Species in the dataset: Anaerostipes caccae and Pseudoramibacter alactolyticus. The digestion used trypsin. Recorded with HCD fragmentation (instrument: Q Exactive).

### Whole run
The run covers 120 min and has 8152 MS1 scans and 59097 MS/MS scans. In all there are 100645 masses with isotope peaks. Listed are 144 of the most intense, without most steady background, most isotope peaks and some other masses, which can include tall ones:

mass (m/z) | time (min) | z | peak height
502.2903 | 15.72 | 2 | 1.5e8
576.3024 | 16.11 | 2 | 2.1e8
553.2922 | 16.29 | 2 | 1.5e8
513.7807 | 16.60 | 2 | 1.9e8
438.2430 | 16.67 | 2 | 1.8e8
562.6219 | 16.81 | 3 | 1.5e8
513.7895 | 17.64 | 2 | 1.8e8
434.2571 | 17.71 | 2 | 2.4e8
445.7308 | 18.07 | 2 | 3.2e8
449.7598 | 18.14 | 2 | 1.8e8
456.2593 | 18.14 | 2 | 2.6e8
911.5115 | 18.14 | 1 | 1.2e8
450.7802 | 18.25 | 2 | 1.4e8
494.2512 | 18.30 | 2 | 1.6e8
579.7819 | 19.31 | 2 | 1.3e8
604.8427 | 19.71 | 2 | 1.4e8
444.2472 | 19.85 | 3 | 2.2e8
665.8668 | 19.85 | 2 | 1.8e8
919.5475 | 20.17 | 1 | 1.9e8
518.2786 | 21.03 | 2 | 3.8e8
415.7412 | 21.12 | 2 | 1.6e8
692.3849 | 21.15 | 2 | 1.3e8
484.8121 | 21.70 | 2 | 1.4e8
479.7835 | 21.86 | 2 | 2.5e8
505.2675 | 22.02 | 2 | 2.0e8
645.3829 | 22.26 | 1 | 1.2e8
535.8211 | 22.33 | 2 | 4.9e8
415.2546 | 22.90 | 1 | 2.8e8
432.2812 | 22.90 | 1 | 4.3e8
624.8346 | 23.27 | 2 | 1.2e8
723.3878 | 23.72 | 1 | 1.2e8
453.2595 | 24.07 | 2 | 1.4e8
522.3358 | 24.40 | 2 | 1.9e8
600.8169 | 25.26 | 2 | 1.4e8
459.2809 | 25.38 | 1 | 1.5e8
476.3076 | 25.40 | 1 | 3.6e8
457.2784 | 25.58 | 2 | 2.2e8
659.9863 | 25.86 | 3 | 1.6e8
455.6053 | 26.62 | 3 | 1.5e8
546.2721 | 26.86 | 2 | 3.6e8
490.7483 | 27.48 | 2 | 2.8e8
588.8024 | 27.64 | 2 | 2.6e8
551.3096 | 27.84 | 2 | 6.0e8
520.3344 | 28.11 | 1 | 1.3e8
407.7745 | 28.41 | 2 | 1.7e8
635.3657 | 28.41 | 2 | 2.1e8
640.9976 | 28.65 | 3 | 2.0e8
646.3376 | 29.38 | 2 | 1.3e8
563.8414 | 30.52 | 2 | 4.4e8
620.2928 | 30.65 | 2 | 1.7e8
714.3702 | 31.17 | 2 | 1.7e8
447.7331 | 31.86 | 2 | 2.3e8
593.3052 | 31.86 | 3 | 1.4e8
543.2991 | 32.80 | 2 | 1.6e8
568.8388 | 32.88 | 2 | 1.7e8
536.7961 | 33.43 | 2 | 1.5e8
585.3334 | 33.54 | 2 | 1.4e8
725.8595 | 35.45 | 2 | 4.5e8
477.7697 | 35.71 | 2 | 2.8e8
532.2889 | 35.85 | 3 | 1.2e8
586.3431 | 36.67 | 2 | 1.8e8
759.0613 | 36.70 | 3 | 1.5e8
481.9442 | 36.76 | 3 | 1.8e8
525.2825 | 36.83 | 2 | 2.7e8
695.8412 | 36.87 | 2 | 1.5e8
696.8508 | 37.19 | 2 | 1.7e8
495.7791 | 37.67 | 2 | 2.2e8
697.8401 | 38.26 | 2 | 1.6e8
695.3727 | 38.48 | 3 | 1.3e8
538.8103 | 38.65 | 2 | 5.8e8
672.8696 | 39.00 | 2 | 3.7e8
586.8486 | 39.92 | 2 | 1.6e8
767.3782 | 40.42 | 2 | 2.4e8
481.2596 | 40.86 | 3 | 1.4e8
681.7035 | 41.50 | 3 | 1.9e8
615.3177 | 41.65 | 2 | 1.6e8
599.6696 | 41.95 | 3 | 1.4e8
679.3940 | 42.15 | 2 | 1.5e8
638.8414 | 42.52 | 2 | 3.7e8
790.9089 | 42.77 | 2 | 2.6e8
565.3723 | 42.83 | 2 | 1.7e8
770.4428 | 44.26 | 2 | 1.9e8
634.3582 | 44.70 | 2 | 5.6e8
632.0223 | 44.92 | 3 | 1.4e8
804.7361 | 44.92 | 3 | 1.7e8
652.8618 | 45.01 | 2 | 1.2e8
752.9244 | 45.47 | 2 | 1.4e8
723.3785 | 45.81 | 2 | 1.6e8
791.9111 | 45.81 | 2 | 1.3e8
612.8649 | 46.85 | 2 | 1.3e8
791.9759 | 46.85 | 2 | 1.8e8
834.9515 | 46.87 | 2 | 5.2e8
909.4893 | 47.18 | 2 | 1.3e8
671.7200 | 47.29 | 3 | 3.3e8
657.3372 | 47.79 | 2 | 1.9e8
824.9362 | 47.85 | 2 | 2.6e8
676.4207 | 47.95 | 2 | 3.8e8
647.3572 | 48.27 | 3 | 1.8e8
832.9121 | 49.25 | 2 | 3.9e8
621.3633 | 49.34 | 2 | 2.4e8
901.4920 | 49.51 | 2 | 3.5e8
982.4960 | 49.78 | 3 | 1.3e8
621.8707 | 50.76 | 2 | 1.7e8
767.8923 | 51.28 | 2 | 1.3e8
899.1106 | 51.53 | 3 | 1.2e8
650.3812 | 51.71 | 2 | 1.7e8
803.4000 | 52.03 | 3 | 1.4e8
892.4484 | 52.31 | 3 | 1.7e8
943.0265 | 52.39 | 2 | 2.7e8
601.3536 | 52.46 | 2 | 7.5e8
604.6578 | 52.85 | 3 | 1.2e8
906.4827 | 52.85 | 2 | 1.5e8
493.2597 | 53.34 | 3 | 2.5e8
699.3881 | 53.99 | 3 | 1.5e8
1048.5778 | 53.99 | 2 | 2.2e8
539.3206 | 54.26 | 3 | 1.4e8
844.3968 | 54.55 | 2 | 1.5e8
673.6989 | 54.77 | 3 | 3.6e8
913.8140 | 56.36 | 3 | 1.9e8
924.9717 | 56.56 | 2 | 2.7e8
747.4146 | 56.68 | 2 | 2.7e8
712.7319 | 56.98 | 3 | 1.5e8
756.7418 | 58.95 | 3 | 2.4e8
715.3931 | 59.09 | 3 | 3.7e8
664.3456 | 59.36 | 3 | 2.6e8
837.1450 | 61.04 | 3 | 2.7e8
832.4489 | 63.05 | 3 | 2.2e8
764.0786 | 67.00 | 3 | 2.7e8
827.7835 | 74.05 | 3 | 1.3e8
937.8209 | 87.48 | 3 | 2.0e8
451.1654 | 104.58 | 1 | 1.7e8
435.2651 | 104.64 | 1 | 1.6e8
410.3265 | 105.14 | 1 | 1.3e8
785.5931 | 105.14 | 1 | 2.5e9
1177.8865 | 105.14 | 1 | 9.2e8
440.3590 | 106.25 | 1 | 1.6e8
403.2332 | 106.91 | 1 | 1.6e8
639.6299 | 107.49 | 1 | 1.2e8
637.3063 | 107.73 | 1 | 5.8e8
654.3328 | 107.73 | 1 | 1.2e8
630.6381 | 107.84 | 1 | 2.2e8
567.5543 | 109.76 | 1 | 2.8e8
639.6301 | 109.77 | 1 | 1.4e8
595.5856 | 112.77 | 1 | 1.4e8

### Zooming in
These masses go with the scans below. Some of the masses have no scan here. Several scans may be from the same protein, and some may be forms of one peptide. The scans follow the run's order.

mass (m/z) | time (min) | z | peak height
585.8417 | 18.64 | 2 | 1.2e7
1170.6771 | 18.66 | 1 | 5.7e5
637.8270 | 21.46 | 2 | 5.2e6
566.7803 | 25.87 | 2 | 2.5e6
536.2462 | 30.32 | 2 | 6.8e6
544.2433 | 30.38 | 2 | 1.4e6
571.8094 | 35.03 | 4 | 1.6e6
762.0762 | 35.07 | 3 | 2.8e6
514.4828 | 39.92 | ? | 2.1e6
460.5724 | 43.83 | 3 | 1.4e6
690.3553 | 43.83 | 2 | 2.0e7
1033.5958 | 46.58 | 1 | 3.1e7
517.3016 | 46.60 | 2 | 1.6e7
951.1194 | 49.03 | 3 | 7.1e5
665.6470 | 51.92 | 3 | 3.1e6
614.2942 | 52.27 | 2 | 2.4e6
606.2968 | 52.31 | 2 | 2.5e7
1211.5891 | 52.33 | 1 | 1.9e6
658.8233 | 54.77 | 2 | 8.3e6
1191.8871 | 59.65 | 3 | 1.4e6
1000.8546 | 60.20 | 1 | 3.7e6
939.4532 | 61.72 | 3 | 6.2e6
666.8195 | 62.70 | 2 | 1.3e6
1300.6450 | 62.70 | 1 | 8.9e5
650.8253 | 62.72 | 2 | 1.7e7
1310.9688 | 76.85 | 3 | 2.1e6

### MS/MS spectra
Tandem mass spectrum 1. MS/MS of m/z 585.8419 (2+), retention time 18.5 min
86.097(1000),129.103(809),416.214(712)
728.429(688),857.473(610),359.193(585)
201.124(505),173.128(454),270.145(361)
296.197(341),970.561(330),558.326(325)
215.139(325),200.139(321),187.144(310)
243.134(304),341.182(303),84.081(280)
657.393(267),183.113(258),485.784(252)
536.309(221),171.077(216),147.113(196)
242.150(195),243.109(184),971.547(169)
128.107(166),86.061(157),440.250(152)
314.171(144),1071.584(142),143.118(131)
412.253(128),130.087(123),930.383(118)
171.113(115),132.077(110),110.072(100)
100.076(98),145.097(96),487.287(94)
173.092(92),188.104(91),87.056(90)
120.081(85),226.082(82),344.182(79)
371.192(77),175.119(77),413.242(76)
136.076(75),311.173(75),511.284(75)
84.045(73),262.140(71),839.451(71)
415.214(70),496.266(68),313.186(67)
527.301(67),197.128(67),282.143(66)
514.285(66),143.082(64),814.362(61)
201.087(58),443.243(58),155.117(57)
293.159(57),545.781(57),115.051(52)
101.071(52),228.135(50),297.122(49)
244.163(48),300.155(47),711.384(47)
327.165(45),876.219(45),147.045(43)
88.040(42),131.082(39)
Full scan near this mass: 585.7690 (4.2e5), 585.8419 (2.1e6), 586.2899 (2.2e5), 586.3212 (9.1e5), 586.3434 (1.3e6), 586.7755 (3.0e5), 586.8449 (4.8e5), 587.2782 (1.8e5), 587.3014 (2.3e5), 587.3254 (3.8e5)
Candidate sequences:
#1 VTLEAVAKPDK - firm
Protein: Ferritin (ANACAC_03530, B0MIS5, Anaerostipes caccae)
Identified fragments: imm. E-18 = 84.045, imm. K-17 = 84.081, imm. L/I = 86.097, imm. D = 88.040, y1-18 = 129.103, y1-17 = 130.087, int AV-28 = 143.118, y1 = 147.113, int AV = 171.113, int EA-28 = 173.092, a2 = 173.128, b2-18 = 183.113, int TL-28 = 187.144, int TL-18 = 197.128, int AK = 200.139, int EA = 201.087, b2 = 201.124, int TL = 215.139, int AVA = 242.150, int LE = 243.134, y2 = 262.140, int EAV-18 = 282.143, b3-18 = 296.197, int EAV = 300.155, int LEA = 314.171, y3-18 = 341.182, int TLE = 344.182, y3 = 359.193, int EAVA = 371.192, int LEAV = 413.242, y9(2+) = 485.784, y4 = 487.287, b5 = 514.285, y10-18(2+) = 527.301, y10(2+) = 536.309, y5 = 558.326, y6 = 657.393, y7 = 728.429, y8 = 857.473, y9 = 970.561

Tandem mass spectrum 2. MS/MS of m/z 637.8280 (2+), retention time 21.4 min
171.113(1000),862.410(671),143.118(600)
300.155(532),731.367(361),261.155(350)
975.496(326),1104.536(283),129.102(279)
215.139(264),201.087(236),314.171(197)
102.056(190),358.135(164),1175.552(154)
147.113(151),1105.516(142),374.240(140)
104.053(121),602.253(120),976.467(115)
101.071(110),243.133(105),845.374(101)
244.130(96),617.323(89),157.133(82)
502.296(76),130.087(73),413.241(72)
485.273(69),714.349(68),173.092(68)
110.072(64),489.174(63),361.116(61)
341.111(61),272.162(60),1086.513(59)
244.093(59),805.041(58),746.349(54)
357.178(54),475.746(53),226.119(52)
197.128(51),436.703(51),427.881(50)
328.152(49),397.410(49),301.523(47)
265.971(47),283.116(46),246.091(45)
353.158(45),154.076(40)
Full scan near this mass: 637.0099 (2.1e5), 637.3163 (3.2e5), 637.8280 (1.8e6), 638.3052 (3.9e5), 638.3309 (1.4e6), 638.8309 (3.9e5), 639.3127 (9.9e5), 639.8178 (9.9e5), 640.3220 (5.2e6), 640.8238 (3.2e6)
Candidate sequences:
#1 VAELMNDQINK - firm
Protein: Ferritin (ANACAC_03530, B0MIS5, Anaerostipes caccae)
Identified fragments: imm. Q = 101.071, imm. E = 102.056, imm. M = 104.053, y1-18 = 129.102, y1-17 = 130.087, a2 = 143.118, y1 = 147.113, b2 = 171.113, int AE-28 = 173.092, int AE = 201.087, int EL-28 = 215.139, int EL = 243.133, int DQ = 244.093, y2-17 = 244.130, int MN = 246.091, y2 = 261.155, a3 = 272.162, b3 = 300.155, int AEL = 314.171, y6-18(2+) = 357.178, int NDQ = 358.135, int MND = 361.116, y3 = 374.240, b4 = 413.241, y4-17 = 485.273, int MNDQ = 489.174, y4 = 502.296, y5 = 617.323, y6-17 = 714.349, y6 = 731.367, y7-17 = 845.374, y7 = 862.410, y8 = 975.496, y9-18 = 1086.513, y9 = 1104.536

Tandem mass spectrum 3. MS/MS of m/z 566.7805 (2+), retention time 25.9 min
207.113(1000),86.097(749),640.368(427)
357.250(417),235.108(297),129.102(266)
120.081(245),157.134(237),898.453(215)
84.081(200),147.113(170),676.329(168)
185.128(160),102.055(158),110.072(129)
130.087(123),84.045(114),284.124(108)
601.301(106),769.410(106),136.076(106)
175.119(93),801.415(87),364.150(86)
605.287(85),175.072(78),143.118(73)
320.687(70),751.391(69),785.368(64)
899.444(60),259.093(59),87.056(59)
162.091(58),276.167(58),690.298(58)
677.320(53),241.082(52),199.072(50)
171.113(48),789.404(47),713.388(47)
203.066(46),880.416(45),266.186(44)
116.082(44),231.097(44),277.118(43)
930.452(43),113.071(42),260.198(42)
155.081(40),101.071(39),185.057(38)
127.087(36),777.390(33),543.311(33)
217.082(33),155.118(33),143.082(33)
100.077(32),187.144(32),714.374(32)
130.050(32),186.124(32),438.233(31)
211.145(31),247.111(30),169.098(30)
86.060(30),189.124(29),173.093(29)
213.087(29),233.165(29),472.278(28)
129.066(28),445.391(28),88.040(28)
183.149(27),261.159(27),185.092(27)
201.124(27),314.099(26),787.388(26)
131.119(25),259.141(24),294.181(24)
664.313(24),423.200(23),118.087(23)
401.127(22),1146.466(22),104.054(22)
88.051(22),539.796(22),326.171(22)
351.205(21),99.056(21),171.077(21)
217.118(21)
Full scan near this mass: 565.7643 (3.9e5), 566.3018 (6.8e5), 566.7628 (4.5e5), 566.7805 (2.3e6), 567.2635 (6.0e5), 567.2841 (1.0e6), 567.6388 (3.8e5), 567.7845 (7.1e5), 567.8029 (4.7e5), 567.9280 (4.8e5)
Candidate sequences:
#1 SFEEPADPLK - firm
Protein: Ferritin (ANACAC_03530, B0MIS5, Anaerostipes caccae)
Identified fragments: imm. E-18 = 84.045, imm. K-17 = 84.081, imm. L/I = 86.097, imm. D = 88.040, imm. E = 102.055, imm. F = 120.081, y1-18 = 129.102, y1-17 = 130.087, y1 = 147.113, int PA = 169.098, int PL-28 = 183.149, int DP-28 = 185.092, a2 = 207.113, int PL = 211.145, int DP = 213.087, int EE-28 = 231.097, b2 = 235.108, int EE-18 = 241.082, int EE = 259.093, y2 = 260.198, int FE = 277.118, int PAD = 284.124, y6(2+) = 320.687, int DPL = 326.171, y3 = 357.250, b3 = 364.150, y4 = 472.278, y5 = 543.311, y6 = 640.368, y7 = 769.410, y8 = 898.453

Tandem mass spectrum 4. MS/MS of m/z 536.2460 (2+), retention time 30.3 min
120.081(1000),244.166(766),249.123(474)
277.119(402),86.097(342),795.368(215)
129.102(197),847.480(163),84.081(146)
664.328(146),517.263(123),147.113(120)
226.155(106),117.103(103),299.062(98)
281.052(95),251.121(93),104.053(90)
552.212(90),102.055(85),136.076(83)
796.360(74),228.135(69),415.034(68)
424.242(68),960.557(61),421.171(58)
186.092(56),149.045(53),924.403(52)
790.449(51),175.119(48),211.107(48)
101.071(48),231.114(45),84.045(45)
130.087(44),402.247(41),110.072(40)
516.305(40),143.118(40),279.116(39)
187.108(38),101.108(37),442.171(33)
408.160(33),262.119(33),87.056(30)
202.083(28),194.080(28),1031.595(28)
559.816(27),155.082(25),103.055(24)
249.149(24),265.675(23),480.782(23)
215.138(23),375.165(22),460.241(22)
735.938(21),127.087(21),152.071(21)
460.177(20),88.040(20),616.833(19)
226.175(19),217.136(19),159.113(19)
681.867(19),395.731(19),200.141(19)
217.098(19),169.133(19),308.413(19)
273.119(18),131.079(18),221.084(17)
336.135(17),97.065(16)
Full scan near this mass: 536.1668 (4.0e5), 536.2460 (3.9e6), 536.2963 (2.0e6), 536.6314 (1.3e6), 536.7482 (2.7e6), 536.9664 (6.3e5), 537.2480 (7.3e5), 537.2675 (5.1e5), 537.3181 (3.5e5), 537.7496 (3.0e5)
Candidate sequences:
#1 FEMFGTDPK - firm
Protein: Ferritin (ANACAC_03530, B0MIS5, Anaerostipes caccae)
Identified fragments: imm. E-18 = 84.045, imm. K-17 = 84.081, imm. D = 88.040, imm. K = 101.108, imm. E = 102.055, imm. M = 104.053, imm. F = 120.081, y1-18 = 129.102, y1-17 = 130.087, y1 = 147.113, y2-18 = 226.155, y2 = 244.166, a2 = 249.123, int MF-28 = 251.121, b2 = 277.119, int MF = 279.116, int MFG = 336.135, b3 = 408.160, int FGTD = 421.171, y4 = 460.241, y5 = 517.263, y6 = 664.328, y7 = 795.368, y8 = 924.403

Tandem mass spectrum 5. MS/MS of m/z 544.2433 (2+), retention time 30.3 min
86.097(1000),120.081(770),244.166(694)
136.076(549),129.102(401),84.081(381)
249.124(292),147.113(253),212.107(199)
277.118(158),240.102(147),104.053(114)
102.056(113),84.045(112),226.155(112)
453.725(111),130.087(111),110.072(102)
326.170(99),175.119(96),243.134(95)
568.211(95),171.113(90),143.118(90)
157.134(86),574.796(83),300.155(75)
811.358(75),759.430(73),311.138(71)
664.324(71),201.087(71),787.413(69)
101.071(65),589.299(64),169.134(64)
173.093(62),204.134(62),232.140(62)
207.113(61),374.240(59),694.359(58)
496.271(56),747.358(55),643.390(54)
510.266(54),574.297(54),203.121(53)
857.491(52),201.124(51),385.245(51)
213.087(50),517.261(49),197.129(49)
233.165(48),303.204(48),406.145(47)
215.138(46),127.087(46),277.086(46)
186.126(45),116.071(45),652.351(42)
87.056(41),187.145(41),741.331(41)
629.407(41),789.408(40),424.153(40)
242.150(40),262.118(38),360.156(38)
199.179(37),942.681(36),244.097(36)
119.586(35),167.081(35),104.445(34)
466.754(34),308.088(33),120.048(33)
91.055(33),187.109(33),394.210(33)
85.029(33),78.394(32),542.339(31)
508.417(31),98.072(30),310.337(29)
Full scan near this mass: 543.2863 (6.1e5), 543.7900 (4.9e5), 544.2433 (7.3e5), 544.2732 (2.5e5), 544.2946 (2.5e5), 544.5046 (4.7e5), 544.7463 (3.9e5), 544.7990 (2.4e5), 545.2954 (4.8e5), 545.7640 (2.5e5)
Compared with scan 4, the neutral mass is about 15.99 Da heavier. Recurring here: that scan's b2, y1, y2, y5 and y6. Shifted by that mass: scan 4's b3 to 424.153, y7 to 811.358.
Candidate sequences:
#1 FEM[+15.9949]FGTDPK - firm
Protein: Ferritin (ANACAC_03530, B0MIS5, Anaerostipes caccae)
Identified fragments: imm. E-18 = 84.045, imm. K-17 = 84.081, imm. E = 102.056, imm. M = 104.053, imm. F = 120.081, y1-18 = 129.102, y1-17 = 130.087, y1 = 147.113, y2-18 = 226.155, y2 = 244.166, a2 = 249.124, b2 = 277.118, b3-64 = 360.156, b3-18 = 406.145, b3 = 424.153, y5 = 517.261, y6 = 664.324, y7 = 811.358

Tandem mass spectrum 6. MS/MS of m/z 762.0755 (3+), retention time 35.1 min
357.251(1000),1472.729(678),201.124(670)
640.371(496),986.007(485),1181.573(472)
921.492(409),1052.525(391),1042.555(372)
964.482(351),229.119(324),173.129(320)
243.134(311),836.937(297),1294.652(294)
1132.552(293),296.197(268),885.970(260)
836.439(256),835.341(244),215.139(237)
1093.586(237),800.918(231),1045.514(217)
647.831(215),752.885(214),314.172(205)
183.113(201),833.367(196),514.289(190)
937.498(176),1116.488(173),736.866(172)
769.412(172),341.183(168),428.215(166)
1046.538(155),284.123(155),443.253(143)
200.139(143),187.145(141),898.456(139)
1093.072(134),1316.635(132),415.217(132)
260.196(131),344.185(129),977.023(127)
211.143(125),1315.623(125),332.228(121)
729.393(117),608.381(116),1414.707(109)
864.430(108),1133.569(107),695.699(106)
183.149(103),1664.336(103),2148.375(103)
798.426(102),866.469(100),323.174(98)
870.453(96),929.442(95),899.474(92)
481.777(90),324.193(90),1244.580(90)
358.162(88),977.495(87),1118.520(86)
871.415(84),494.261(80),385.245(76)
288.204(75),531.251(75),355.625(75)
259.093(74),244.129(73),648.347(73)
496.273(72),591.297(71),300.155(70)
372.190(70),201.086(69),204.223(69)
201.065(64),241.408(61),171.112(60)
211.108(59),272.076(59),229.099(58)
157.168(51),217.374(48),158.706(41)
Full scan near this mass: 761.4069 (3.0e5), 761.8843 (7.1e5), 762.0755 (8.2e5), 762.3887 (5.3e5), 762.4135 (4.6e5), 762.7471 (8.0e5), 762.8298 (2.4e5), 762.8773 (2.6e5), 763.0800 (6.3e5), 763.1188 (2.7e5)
Compared with scan 1, the neutral mass is about 1113.54 Da heavier. Recurring here: that scan's b2 and b5. Shifted by that mass, divided by the ion's charge: that scan's y3 to 1472.729 (y13 here), y9(2+) to 1042.555 (y19(2+) here), y10(2+) to 1093.072 (y20(2+) here).
Candidate sequences:
#1 VTLEAVAKPDKSFEEPADPLK - firm
Protein: Ferritin (ANACAC_03530, B0MIS5, Anaerostipes caccae)
Identified fragments: int AV = 171.112, a2 = 173.129, b2-18 = 183.113, int PL-28 = 183.149, int TL-28 = 187.145, int AK = 200.139, int EA = 201.086, b2 = 201.124, int PL = 211.143, int TL = 215.139, int LE = 243.134, int DK = 244.129, int EE = 259.093, y2 = 260.196, int PAD = 284.123, b3-18 = 296.197, int EAV = 300.155, int LEA = 314.172, int KPD = 341.183, int TLE = 344.185, y3 = 357.251, int TLEA = 415.217, int PDKS = 428.215, b4 = 443.253, int PADPL = 494.261, b5-18 = 496.273, b5 = 514.289, y6 = 640.371, y13(2+) = 736.866, y7 = 769.412, y14(2+) = 800.918, y15(2+) = 836.439, y15(2+)+i = 836.937, y16(2+) = 885.970, y8 = 898.456, y17(2+) = 921.492, b18(2+) = 964.482, y18-17(2+) = 977.495, y18(2+) = 986.007, y19(2+) = 1042.555, y9 = 1045.514, y20(2+) = 1093.072, y10 = 1132.552, y13 = 1472.729
Probably mixed in: EVIEDAEEYLGKK, charge 2, m/z 761.89; its peaks: b2 = 229.119, y3 = 332.228, y5 = 608.381, y7 = 866.469, y8 = 937.498, y9 = 1052.525, y10 = 1181.573, y11 = 1294.652

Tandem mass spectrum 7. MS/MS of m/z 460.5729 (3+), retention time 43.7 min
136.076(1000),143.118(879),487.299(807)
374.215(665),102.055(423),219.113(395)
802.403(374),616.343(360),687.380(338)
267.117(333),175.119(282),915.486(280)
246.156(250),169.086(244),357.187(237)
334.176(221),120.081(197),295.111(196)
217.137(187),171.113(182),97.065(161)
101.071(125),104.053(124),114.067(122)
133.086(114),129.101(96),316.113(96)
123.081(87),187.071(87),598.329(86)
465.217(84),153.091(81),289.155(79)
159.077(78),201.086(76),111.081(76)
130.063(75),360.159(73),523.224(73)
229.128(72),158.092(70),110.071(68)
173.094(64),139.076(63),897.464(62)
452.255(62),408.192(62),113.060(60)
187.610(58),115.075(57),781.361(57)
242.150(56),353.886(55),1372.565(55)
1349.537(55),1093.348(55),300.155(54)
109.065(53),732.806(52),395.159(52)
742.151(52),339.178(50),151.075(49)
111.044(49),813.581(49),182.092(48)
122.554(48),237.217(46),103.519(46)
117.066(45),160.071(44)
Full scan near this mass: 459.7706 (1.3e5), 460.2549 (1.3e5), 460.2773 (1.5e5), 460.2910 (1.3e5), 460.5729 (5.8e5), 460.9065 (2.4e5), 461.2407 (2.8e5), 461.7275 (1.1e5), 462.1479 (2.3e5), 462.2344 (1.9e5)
Candidate sequences:
#1 GLYMLDAELQAR - firm
Protein: Ferritin (ANACAC_03530, B0MIS5, Anaerostipes caccae)
Identified fragments: imm. Q = 101.071, imm. E = 102.055, imm. M = 104.053, imm. Y = 136.076, a2 = 143.118, y1-17 = 158.092, int DA-28 = 159.077, b2 = 171.113, int AE-28 = 173.094, y1 = 175.119, int DA = 187.071, y3(2+) = 187.610, int AE = 201.086, y2-17 = 229.128, int LQ = 242.150, y2 = 246.156, int YM-28 = 267.117, int YM = 295.111, int LDA = 300.155, int DAE = 316.113, b3 = 334.176, y3-17 = 357.187, int MLD = 360.159, y3 = 374.215, b4 = 465.217, y4 = 487.299, int YMLD = 523.224, y5-18 = 598.329, y5 = 616.343, y6 = 687.380, y7 = 802.403, y8 = 915.486

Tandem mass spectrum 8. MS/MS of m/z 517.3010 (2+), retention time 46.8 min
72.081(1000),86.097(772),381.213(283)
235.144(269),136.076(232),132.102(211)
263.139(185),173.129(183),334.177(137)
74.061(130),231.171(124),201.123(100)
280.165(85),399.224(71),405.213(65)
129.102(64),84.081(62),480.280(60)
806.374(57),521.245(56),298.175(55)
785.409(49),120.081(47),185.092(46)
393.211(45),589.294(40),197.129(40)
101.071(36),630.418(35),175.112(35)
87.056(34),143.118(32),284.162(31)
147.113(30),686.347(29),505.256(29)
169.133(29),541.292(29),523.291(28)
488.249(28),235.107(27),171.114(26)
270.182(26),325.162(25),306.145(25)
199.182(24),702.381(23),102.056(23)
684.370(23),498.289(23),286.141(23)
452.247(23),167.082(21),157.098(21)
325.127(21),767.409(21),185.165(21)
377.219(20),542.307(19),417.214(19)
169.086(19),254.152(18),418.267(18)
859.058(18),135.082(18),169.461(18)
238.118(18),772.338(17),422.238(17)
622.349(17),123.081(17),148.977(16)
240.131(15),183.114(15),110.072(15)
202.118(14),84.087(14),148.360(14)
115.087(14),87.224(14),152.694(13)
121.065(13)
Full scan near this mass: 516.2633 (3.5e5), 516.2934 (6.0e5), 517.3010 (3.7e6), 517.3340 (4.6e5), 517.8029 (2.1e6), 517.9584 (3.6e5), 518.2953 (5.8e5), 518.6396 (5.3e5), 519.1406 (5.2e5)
Candidate sequences:
#1 VYAAPSLTVL - firm
Protein: Ferritin (ANACAC_03530, B0MIS5, Anaerostipes caccae)
Identified fragments: imm. V = 72.081, imm. T = 74.061, imm. L/I = 86.097, y1 = 132.102, imm. Y = 136.076, int PS-28 = 157.098, int PS-18 = 167.082, int SL-28 = 173.129, int SL-18 = 183.114, int PS = 185.092, int SL = 201.123, y2 = 231.171, int YA = 235.107, a2 = 235.144, b2 = 263.139, int PSL-18 = 280.165, int PSL = 298.175, int YAA = 306.145, b3 = 334.177, a4 = 377.219, int PSLT = 399.224, b4 = 405.213, int PSLTV = 498.289, b6 = 589.294, b7-18 = 684.370, b7 = 702.381

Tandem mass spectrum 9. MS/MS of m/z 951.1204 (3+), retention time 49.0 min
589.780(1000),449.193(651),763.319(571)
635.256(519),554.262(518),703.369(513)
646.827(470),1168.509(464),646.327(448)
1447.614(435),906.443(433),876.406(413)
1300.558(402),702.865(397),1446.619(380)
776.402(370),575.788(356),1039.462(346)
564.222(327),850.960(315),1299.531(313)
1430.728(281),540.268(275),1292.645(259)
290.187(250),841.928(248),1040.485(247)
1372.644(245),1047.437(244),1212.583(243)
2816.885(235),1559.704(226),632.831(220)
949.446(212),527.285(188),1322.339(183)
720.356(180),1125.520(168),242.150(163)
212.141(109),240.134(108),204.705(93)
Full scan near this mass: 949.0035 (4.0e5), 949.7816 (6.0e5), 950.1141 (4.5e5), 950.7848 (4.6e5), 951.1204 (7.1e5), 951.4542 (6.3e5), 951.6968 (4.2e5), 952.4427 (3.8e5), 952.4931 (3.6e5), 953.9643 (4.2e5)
Candidate sequences:
#1 IQAQEERDHAILFMEYLQAN[+0.9840]NC[+57.0215]R isolated at M+1 - good
Protein: Ferritin (ANACAC_03530, B0MIS5, Anaerostipes caccae)
Identified fragments: b2 = 242.150, y3 = 449.193, b9(2+) = 554.262, y4 = 564.222, b10(2+) = 589.780, y5 = 635.256, b11(2+) = 646.327, b11(2+)+i = 646.827, b12(2+) = 702.865, b12(2+)+i = 703.369, y6 = 763.319, b13(2+) = 776.402, b14(2+) = 841.928, y7 = 876.406, b15(2+) = 906.443, y8 = 1039.462, y9 = 1168.509, y10 = 1299.531, y11 = 1446.619, y11+i = 1447.614, y12 = 1559.704

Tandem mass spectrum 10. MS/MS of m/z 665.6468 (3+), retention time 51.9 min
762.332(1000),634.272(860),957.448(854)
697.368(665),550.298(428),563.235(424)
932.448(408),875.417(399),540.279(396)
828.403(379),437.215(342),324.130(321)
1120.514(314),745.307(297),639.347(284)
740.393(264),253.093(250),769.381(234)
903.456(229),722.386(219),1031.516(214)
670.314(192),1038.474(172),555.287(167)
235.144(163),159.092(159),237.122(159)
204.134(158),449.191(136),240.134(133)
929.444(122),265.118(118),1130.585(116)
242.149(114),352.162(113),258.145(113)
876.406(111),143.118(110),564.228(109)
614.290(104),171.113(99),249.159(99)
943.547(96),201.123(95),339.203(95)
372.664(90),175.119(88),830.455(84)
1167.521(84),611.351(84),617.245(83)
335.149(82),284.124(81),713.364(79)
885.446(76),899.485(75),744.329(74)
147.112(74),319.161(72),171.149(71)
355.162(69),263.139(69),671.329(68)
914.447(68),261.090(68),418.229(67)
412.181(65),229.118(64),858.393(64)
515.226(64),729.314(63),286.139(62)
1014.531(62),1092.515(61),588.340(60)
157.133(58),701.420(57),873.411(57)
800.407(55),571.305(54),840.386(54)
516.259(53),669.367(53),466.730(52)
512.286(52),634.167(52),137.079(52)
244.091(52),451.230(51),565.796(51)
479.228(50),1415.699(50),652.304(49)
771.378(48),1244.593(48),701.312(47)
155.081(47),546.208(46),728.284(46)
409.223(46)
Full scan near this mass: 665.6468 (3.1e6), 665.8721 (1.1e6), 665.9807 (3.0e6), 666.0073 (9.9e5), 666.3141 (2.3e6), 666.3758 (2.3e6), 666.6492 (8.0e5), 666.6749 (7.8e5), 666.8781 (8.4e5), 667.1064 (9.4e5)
Candidate sequences:
#1 DHAILFMEYLQANNC[+57.0215]R - firm
Protein: Ferritin (ANACAC_03530, B0MIS5, Anaerostipes caccae)
Identified fragments: y1 = 175.119, int LQ = 242.149, b2 = 253.093, int ME = 261.090, b3 = 324.130, y2 = 335.149, a4 = 409.223, b4 = 437.215, y3 = 449.191, b8(2+) = 479.228, y4-17 = 546.208, b5 = 550.298, y4 = 563.235, y5-17 = 617.245, y5 = 634.272, a6 = 669.367, b6 = 697.368, y6-17 = 745.307, y6 = 762.332, a7 = 800.407, b7 = 828.403, y7-17 = 858.393, y7 = 875.417, b8 = 957.448, y8 = 1038.474, a9 = 1092.515, b9 = 1120.514, y9 = 1167.521

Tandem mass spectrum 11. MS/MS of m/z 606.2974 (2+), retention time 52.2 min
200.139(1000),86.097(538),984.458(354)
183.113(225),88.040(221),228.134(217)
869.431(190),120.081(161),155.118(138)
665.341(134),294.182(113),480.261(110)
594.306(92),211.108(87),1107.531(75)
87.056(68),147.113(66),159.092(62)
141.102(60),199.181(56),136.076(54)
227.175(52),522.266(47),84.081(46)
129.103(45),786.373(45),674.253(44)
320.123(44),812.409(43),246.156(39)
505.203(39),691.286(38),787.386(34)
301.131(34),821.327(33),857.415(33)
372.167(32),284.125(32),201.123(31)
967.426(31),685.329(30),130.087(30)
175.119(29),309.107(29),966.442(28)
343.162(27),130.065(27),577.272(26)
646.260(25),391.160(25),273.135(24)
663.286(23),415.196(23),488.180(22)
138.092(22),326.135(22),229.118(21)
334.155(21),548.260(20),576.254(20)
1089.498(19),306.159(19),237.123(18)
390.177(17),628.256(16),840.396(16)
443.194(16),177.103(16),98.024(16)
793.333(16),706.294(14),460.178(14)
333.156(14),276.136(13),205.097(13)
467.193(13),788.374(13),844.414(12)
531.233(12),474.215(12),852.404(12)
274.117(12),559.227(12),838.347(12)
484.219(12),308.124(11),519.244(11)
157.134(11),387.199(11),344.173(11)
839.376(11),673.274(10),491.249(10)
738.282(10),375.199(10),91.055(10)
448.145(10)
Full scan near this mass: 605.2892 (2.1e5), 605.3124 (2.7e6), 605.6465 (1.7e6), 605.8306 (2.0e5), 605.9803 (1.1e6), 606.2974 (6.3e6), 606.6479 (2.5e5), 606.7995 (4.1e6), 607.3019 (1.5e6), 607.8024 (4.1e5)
Candidate sequences:
#1 NLDGFANWFK - firm
Protein: Ferritin (ANACAC_03530, B0MIS5, Anaerostipes caccae)
Identified fragments: imm. K-17 = 84.081, imm. L/I = 86.097, a1 = 87.056, imm. D = 88.040, imm. F = 120.081, y1-18 = 129.103, y1-17 = 130.087, y1 = 147.113, imm. W = 159.092, int GF-28 = 177.103, a2 = 200.139, int LD-28 = 201.123, int GF = 205.097, b2-17 = 211.108, b2 = 228.134, int LD = 229.118, int NW-28 = 273.135, int GFA = 276.136, y2 = 294.182, int NW = 301.131, int WF-28 = 306.159, int DGF = 320.123, b3-17 = 326.135, int FAN = 333.156, int WF = 334.155, b3 = 343.162, int ANW = 372.167, int GFAN = 390.177, int DGFA = 391.160, y3 = 480.261, y8-17(2+) = 484.219, y4-17 = 577.272, y4 = 594.306, y5 = 665.341, y6 = 812.409, y7-17 = 852.404, y7 = 869.431, y8-18 = 966.442, y8-17 = 967.426, y8 = 984.458

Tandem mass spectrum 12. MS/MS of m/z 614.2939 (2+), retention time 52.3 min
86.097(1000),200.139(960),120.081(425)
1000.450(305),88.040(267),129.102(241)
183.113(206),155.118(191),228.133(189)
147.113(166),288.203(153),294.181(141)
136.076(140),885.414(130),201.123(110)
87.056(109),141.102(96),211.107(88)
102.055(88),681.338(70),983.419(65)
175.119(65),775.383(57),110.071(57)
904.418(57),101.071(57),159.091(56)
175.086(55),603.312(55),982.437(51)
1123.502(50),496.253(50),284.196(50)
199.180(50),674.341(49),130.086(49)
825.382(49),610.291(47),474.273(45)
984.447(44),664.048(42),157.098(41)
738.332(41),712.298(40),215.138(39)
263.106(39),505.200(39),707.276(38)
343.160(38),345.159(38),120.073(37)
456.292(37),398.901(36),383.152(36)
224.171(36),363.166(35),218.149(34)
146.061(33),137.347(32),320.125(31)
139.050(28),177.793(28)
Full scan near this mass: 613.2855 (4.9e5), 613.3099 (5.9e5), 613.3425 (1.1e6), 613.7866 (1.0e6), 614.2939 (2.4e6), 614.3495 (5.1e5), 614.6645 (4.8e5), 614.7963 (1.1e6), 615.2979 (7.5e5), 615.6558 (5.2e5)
Against scan 11, this peptide measures about 15.99 Da heavier. Shared peaks include that scan's b2, b3, y1 and y2. Moved by the same mass: that scan's y3 to 496.253, y4 to 610.291, y5 to 681.338, y7 to 885.414, y8 to 1000.450.
Candidate sequences:
#1 NLDGFANW[+15.9949]FK - good
Protein: Ferritin (ANACAC_03530, B0MIS5, Anaerostipes caccae)
Identified fragments: imm. L/I = 86.097, a1 = 87.056, imm. D = 88.040, imm. F = 120.081, y1-18 = 129.102, y1-17 = 130.086, y1 = 147.113, imm. W = 159.091, a2 = 200.139, b2-17 = 211.107, b2 = 228.133, y2 = 294.181, int DGF = 320.125, b3 = 343.160, b4-17 = 383.152, y3 = 496.253, y4 = 610.291, y5 = 681.338, y7 = 885.414, y8-18 = 982.437, y8-17 = 983.419, y8 = 1000.450

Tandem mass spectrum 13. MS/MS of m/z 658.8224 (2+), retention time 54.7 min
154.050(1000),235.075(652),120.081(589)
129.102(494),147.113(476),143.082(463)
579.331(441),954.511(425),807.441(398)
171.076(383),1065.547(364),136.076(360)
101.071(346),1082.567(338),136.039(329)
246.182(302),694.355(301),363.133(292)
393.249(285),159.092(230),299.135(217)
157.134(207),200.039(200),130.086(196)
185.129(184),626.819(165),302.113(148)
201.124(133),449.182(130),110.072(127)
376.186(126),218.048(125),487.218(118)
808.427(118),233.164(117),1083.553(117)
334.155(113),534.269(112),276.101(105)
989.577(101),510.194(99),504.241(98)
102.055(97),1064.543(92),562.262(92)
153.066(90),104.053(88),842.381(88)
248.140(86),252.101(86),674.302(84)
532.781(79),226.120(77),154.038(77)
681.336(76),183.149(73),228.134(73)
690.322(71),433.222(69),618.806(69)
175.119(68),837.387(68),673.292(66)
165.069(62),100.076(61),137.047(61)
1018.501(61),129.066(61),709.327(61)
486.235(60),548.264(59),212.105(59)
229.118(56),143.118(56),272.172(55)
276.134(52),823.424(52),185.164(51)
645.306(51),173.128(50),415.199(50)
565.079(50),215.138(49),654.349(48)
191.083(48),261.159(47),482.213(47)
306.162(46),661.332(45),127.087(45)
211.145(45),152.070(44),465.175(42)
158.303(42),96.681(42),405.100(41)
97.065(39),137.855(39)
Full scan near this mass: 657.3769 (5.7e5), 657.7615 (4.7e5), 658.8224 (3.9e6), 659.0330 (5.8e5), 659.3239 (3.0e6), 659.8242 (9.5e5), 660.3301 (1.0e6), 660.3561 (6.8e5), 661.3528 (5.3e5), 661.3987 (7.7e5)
Candidate sequences:
#1 SM[+15.9949]QFLDWFVK - firm
Protein: Ferritin (ANACAC_03530, B0MIS5, Anaerostipes caccae)
Identified fragments: imm. Q = 101.071, imm. M = 104.053, imm. F = 120.081, y1-18 = 129.102, y1-17 = 130.086, y1 = 147.113, imm. W = 159.092, b2-64 = 171.076, b2 = 235.075, y2 = 246.182, b3-64 = 299.135, b3 = 363.133, int FLD = 376.186, y3 = 393.249, int LDW = 415.199, int WFV = 433.222, int DWF = 449.182, y8-18(2+) = 532.781, int FLDW = 562.262, y4 = 579.331, precursor-64(2+) = 626.819, y5 = 694.355, y6 = 807.441, y7 = 954.511, y8-17 = 1065.547, y8 = 1082.567

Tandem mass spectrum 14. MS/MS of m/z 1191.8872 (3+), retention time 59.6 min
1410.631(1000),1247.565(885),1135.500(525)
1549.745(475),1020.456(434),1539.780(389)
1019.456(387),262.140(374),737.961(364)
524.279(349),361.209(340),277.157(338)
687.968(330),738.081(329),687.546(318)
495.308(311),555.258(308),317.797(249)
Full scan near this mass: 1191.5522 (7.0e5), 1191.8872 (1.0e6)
Candidate sequences:
#1 VAELM[+15.9949]NDQINKEFYSSYLYLDMSNYYVDK isolated at M+2 - tentative
Protein: Ferritin (ANACAC_03530, B0MIS5, Anaerostipes caccae), if the peptide is right
Identified fragments: y2 = 262.140, int YL = 277.157, y3 = 361.209, y4 = 524.279, y8 = 1019.456, y8+i = 1020.456, y10 = 1247.565, y11 = 1410.631

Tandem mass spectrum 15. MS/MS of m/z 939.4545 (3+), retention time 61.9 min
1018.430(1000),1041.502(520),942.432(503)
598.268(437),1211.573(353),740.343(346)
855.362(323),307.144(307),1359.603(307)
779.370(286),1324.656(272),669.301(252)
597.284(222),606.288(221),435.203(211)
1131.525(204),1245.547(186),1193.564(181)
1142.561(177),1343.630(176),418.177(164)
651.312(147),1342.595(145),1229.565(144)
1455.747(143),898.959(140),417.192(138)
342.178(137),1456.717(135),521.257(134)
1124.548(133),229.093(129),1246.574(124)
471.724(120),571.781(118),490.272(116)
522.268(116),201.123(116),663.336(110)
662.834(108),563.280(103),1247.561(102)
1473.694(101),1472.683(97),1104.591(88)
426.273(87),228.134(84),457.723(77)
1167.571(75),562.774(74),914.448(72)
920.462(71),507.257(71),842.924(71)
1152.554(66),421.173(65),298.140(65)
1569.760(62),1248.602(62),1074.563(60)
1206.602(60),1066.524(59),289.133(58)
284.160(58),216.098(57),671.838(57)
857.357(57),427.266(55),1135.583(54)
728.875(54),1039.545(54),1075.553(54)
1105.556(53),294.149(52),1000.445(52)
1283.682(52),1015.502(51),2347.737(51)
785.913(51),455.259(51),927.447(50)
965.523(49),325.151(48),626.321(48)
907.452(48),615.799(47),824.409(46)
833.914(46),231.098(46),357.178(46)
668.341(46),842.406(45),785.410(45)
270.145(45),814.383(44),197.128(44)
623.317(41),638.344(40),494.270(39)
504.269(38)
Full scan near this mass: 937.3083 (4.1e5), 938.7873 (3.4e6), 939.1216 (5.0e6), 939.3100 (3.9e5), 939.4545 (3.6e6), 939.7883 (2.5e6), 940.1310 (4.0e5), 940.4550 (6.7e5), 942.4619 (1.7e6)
Candidate sequences:
#1 AALEHEQYVTSLINNIYDAAYQC[+57.0215]K isolated at M+2 - firm
Protein: Ferritin (ANACAC_03530, B0MIS5, Anaerostipes caccae)
Identified fragments: int VT = 201.123, int IN = 228.134, int NN = 229.093, y2-18 = 289.133, y2 = 307.144, int INN = 342.178, y3-18 = 417.192, y3-17 = 418.177, int EQY = 421.173, y3 = 435.203, int LINN = 455.259, b8(2+) = 471.724, a5 = 494.270, b9(2+) = 521.257, b5 = 522.268, b10-18(2+) = 562.774, b10-18(2+)+i = 563.280, b10(2+) = 571.781, y4 = 598.268, b11-18(2+) = 606.288, a6 = 623.317, b6 = 651.312, b12-18(2+) = 662.834, b12-18(2+)+i = 663.336, y5 = 669.301, b12(2+) = 671.838, y6 = 740.343, b7 = 779.370, b14(2+) = 785.410, b14(2+)+i = 785.913, b15-17(2+) = 833.914, b15(2+) = 842.406, y7 = 855.362, b16(2+) = 898.959, b8 = 942.432, y8 = 1018.430, b9 = 1041.502, b10-18 = 1124.548, y9 = 1131.525, b10 = 1142.561, b11-18 = 1211.573, b11 = 1229.565, y10 = 1245.547, b12-18 = 1324.656, y11-17 = 1342.595, y11 = 1359.603, b13 = 1455.747, y12 = 1472.683, y12+i = 1473.694

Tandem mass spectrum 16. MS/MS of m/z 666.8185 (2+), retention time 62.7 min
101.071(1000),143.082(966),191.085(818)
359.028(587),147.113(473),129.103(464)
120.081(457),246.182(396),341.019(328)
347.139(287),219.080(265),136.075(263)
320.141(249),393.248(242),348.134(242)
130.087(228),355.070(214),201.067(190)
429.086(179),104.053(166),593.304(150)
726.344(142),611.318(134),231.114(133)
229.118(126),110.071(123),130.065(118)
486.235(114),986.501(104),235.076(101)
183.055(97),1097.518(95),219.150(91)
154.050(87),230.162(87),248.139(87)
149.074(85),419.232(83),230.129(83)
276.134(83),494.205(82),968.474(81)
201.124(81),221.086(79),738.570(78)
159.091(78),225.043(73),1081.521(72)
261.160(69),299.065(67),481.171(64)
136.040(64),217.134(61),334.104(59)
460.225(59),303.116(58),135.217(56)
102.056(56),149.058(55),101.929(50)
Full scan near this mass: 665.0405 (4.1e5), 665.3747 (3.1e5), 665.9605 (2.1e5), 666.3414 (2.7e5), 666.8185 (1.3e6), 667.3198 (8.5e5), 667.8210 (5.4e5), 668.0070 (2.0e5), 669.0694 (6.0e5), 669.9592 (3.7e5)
Relative to scan 13, the neutral mass is about 15.99 Da heavier. Shared peaks include scan 13's y1, y2 and y3.
Candidate sequences:
#1 SMQFLDW[+31.9898]FVK - good
Protein: Ferritin (ANACAC_03530, B0MIS5, Anaerostipes caccae)
Identified fragments: imm. Q = 101.071, imm. M = 104.053, imm. F = 120.081, y1-18 = 129.103, y1-17 = 130.087, y1 = 147.113, imm. W = 159.091, a2 = 191.085, b2-18 = 201.067, b2 = 219.080, y2 = 246.182, b3 = 347.139, y3 = 393.248, int DW[+31.9898]F = 481.171, b4 = 494.205, y4-18 = 593.304, y4 = 611.318, y5 = 726.344, y7 = 986.501

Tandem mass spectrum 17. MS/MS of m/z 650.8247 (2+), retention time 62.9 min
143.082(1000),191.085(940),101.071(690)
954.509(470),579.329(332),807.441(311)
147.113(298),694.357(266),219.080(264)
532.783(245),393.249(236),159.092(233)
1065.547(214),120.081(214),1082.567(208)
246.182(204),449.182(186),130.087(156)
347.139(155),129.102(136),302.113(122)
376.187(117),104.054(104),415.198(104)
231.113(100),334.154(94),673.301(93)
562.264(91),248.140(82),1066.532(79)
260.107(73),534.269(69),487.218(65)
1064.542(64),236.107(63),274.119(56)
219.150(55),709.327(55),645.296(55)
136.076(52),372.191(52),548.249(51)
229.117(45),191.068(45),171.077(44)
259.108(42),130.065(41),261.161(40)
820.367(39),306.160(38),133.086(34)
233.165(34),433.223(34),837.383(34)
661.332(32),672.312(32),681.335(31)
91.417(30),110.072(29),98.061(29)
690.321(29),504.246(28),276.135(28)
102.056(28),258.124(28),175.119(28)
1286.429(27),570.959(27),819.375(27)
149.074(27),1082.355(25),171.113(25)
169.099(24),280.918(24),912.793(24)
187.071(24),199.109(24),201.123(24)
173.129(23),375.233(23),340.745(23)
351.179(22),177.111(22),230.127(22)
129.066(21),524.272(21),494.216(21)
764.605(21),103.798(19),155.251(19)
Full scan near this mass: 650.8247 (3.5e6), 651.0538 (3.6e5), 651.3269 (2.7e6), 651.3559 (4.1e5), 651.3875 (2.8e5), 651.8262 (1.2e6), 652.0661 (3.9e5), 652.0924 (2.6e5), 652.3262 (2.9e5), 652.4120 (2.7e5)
Relative to scan 13, this peptide measures about 16.00 Da lighter. Recurring here: scan 13's y1, y2, y3, y4, y5, y6, y7 and y8. Moved by the same mass: that scan's b2 to 219.080, b3 to 347.139.
Candidate sequences:
#1 SMQFLDWFVK - firm
Protein: Ferritin (ANACAC_03530, B0MIS5, Anaerostipes caccae)
Identified fragments: imm. Q = 101.071, imm. M = 104.054, imm. F = 120.081, y1-18 = 129.102, y1-17 = 130.087, y1 = 147.113, imm. W = 159.092, a2 = 191.085, int LD-28 = 201.123, b2 = 219.080, int LD = 229.117, int FL-28 = 233.165, y2 = 246.182, int QF-28 = 248.140, int MQ = 260.107, int FL = 261.161, int DW-28 = 274.119, int QF = 276.135, int DW = 302.113, int WF-28 = 306.160, int WF = 334.154, b3 = 347.139, int FLD = 376.187, y3 = 393.249, int LDW = 415.198, int WFV = 433.223, int DWF = 449.182, int QFLD = 504.246, y8-18(2+) = 532.783, int DWFV = 548.249, int FLDW = 562.264, y4 = 579.329, y5 = 694.357, y6 = 807.441, y7 = 954.509, y8-17 = 1065.547, y8 = 1082.567

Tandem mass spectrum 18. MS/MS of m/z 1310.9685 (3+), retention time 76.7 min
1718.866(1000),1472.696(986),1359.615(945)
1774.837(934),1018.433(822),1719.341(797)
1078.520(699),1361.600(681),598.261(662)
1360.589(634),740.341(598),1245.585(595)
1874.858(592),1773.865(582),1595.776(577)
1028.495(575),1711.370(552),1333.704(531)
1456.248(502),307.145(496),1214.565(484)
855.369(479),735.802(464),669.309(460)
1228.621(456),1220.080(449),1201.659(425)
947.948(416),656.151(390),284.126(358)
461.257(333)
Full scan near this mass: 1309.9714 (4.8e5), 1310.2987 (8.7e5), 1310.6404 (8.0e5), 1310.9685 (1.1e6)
Candidate sequences:
#1 SFEEPADPLKAALEHEQYVTSLINNIYDAAYQC[+57.0215]K isolated at M+3 - fair
Protein: Ferritin (ANACAC_03530, B0MIS5, Anaerostipes caccae), if the peptide is right
Identified fragments: int PAD = 284.126, y2 = 307.145, y4 = 598.261, y5 = 669.309, y6 = 740.341, y7 = 855.369, y8 = 1018.433, b18(2+) = 1028.495, b22-17(2+) = 1220.080, b22(2+) = 1228.621, y10 = 1245.585, y11 = 1359.615, y12 = 1472.696, y15 = 1773.865, b17-18 = 1874.858

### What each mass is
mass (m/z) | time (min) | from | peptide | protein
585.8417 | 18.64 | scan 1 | VTLEAVAKPDK | Ferritin (B0MIS5)
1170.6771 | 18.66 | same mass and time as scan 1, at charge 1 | VTLEAVAKPDK | Ferritin (B0MIS5)
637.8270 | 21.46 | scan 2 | VAELMNDQINK | Ferritin (B0MIS5)
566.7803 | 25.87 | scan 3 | SFEEPADPLK | Ferritin (B0MIS5)
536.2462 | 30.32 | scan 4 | FEMFGTDPK | Ferritin (B0MIS5)
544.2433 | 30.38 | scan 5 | FEM[+15.9949]FGTDPK | Ferritin (B0MIS5)
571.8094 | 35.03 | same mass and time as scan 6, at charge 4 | VTLEAVAKPDKSFEEPADPLK | Ferritin (B0MIS5)
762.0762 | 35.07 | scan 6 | VTLEAVAKPDKSFEEPADPLK | Ferritin (B0MIS5)
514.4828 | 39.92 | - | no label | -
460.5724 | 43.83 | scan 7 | GLYMLDAELQAR | Ferritin (B0MIS5)
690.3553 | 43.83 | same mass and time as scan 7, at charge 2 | GLYMLDAELQAR | Ferritin (B0MIS5)
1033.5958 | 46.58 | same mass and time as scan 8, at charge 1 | VYAAPSLTVL | Ferritin (B0MIS5)
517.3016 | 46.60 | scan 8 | VYAAPSLTVL | Ferritin (B0MIS5)
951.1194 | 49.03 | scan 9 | IQAQEERDHAILFMEYLQAN[+0.9840]NC[+57.0215]R isolated at M+1 | Ferritin (B0MIS5)
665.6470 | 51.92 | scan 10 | DHAILFMEYLQANNC[+57.0215]R | Ferritin (B0MIS5)
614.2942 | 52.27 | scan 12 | NLDGFANW[+15.9949]FK | Ferritin (B0MIS5)
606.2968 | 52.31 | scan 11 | NLDGFANWFK | Ferritin (B0MIS5)
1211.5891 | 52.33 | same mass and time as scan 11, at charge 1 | NLDGFANWFK | Ferritin (B0MIS5)
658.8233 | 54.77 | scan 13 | SM[+15.9949]QFLDWFVK | Ferritin (B0MIS5)
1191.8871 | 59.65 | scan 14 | VAELM[+15.9949]NDQINKEFYSSYLYLDMSNYYVDK isolated at M+2 (uncertain) | Ferritin (B0MIS5), if the peptide is right
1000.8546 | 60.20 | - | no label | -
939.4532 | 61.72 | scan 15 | AALEHEQYVTSLINNIYDAAYQC[+57.0215]K isolated at M+2 | Ferritin (B0MIS5)
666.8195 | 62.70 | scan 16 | SMQFLDW[+31.9898]FVK | Ferritin (B0MIS5)
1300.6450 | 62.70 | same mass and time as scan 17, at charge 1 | SMQFLDWFVK | Ferritin (B0MIS5)
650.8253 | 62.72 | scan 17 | SMQFLDWFVK | Ferritin (B0MIS5)
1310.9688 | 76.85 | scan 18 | SFEEPADPLKAALEHEQYVTSLINNIYDAAYQC[+57.0215]K isolated at M+3 (uncertain) | Ferritin (B0MIS5), if the peptide is right

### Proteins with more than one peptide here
- Scans 1, 2, 3, 4, 5, 6, 7, 8, 9, 10, 11, 12, 13, 15, 16 and 17: 12 peptides of Ferritin (ANACAC_03530, B0MIS5, Anaerostipes caccae). These scans cover residues 6-16, 35-112, 116-125 and 141-171 of its 171 residues. Scans 14 and 18 may belong here too.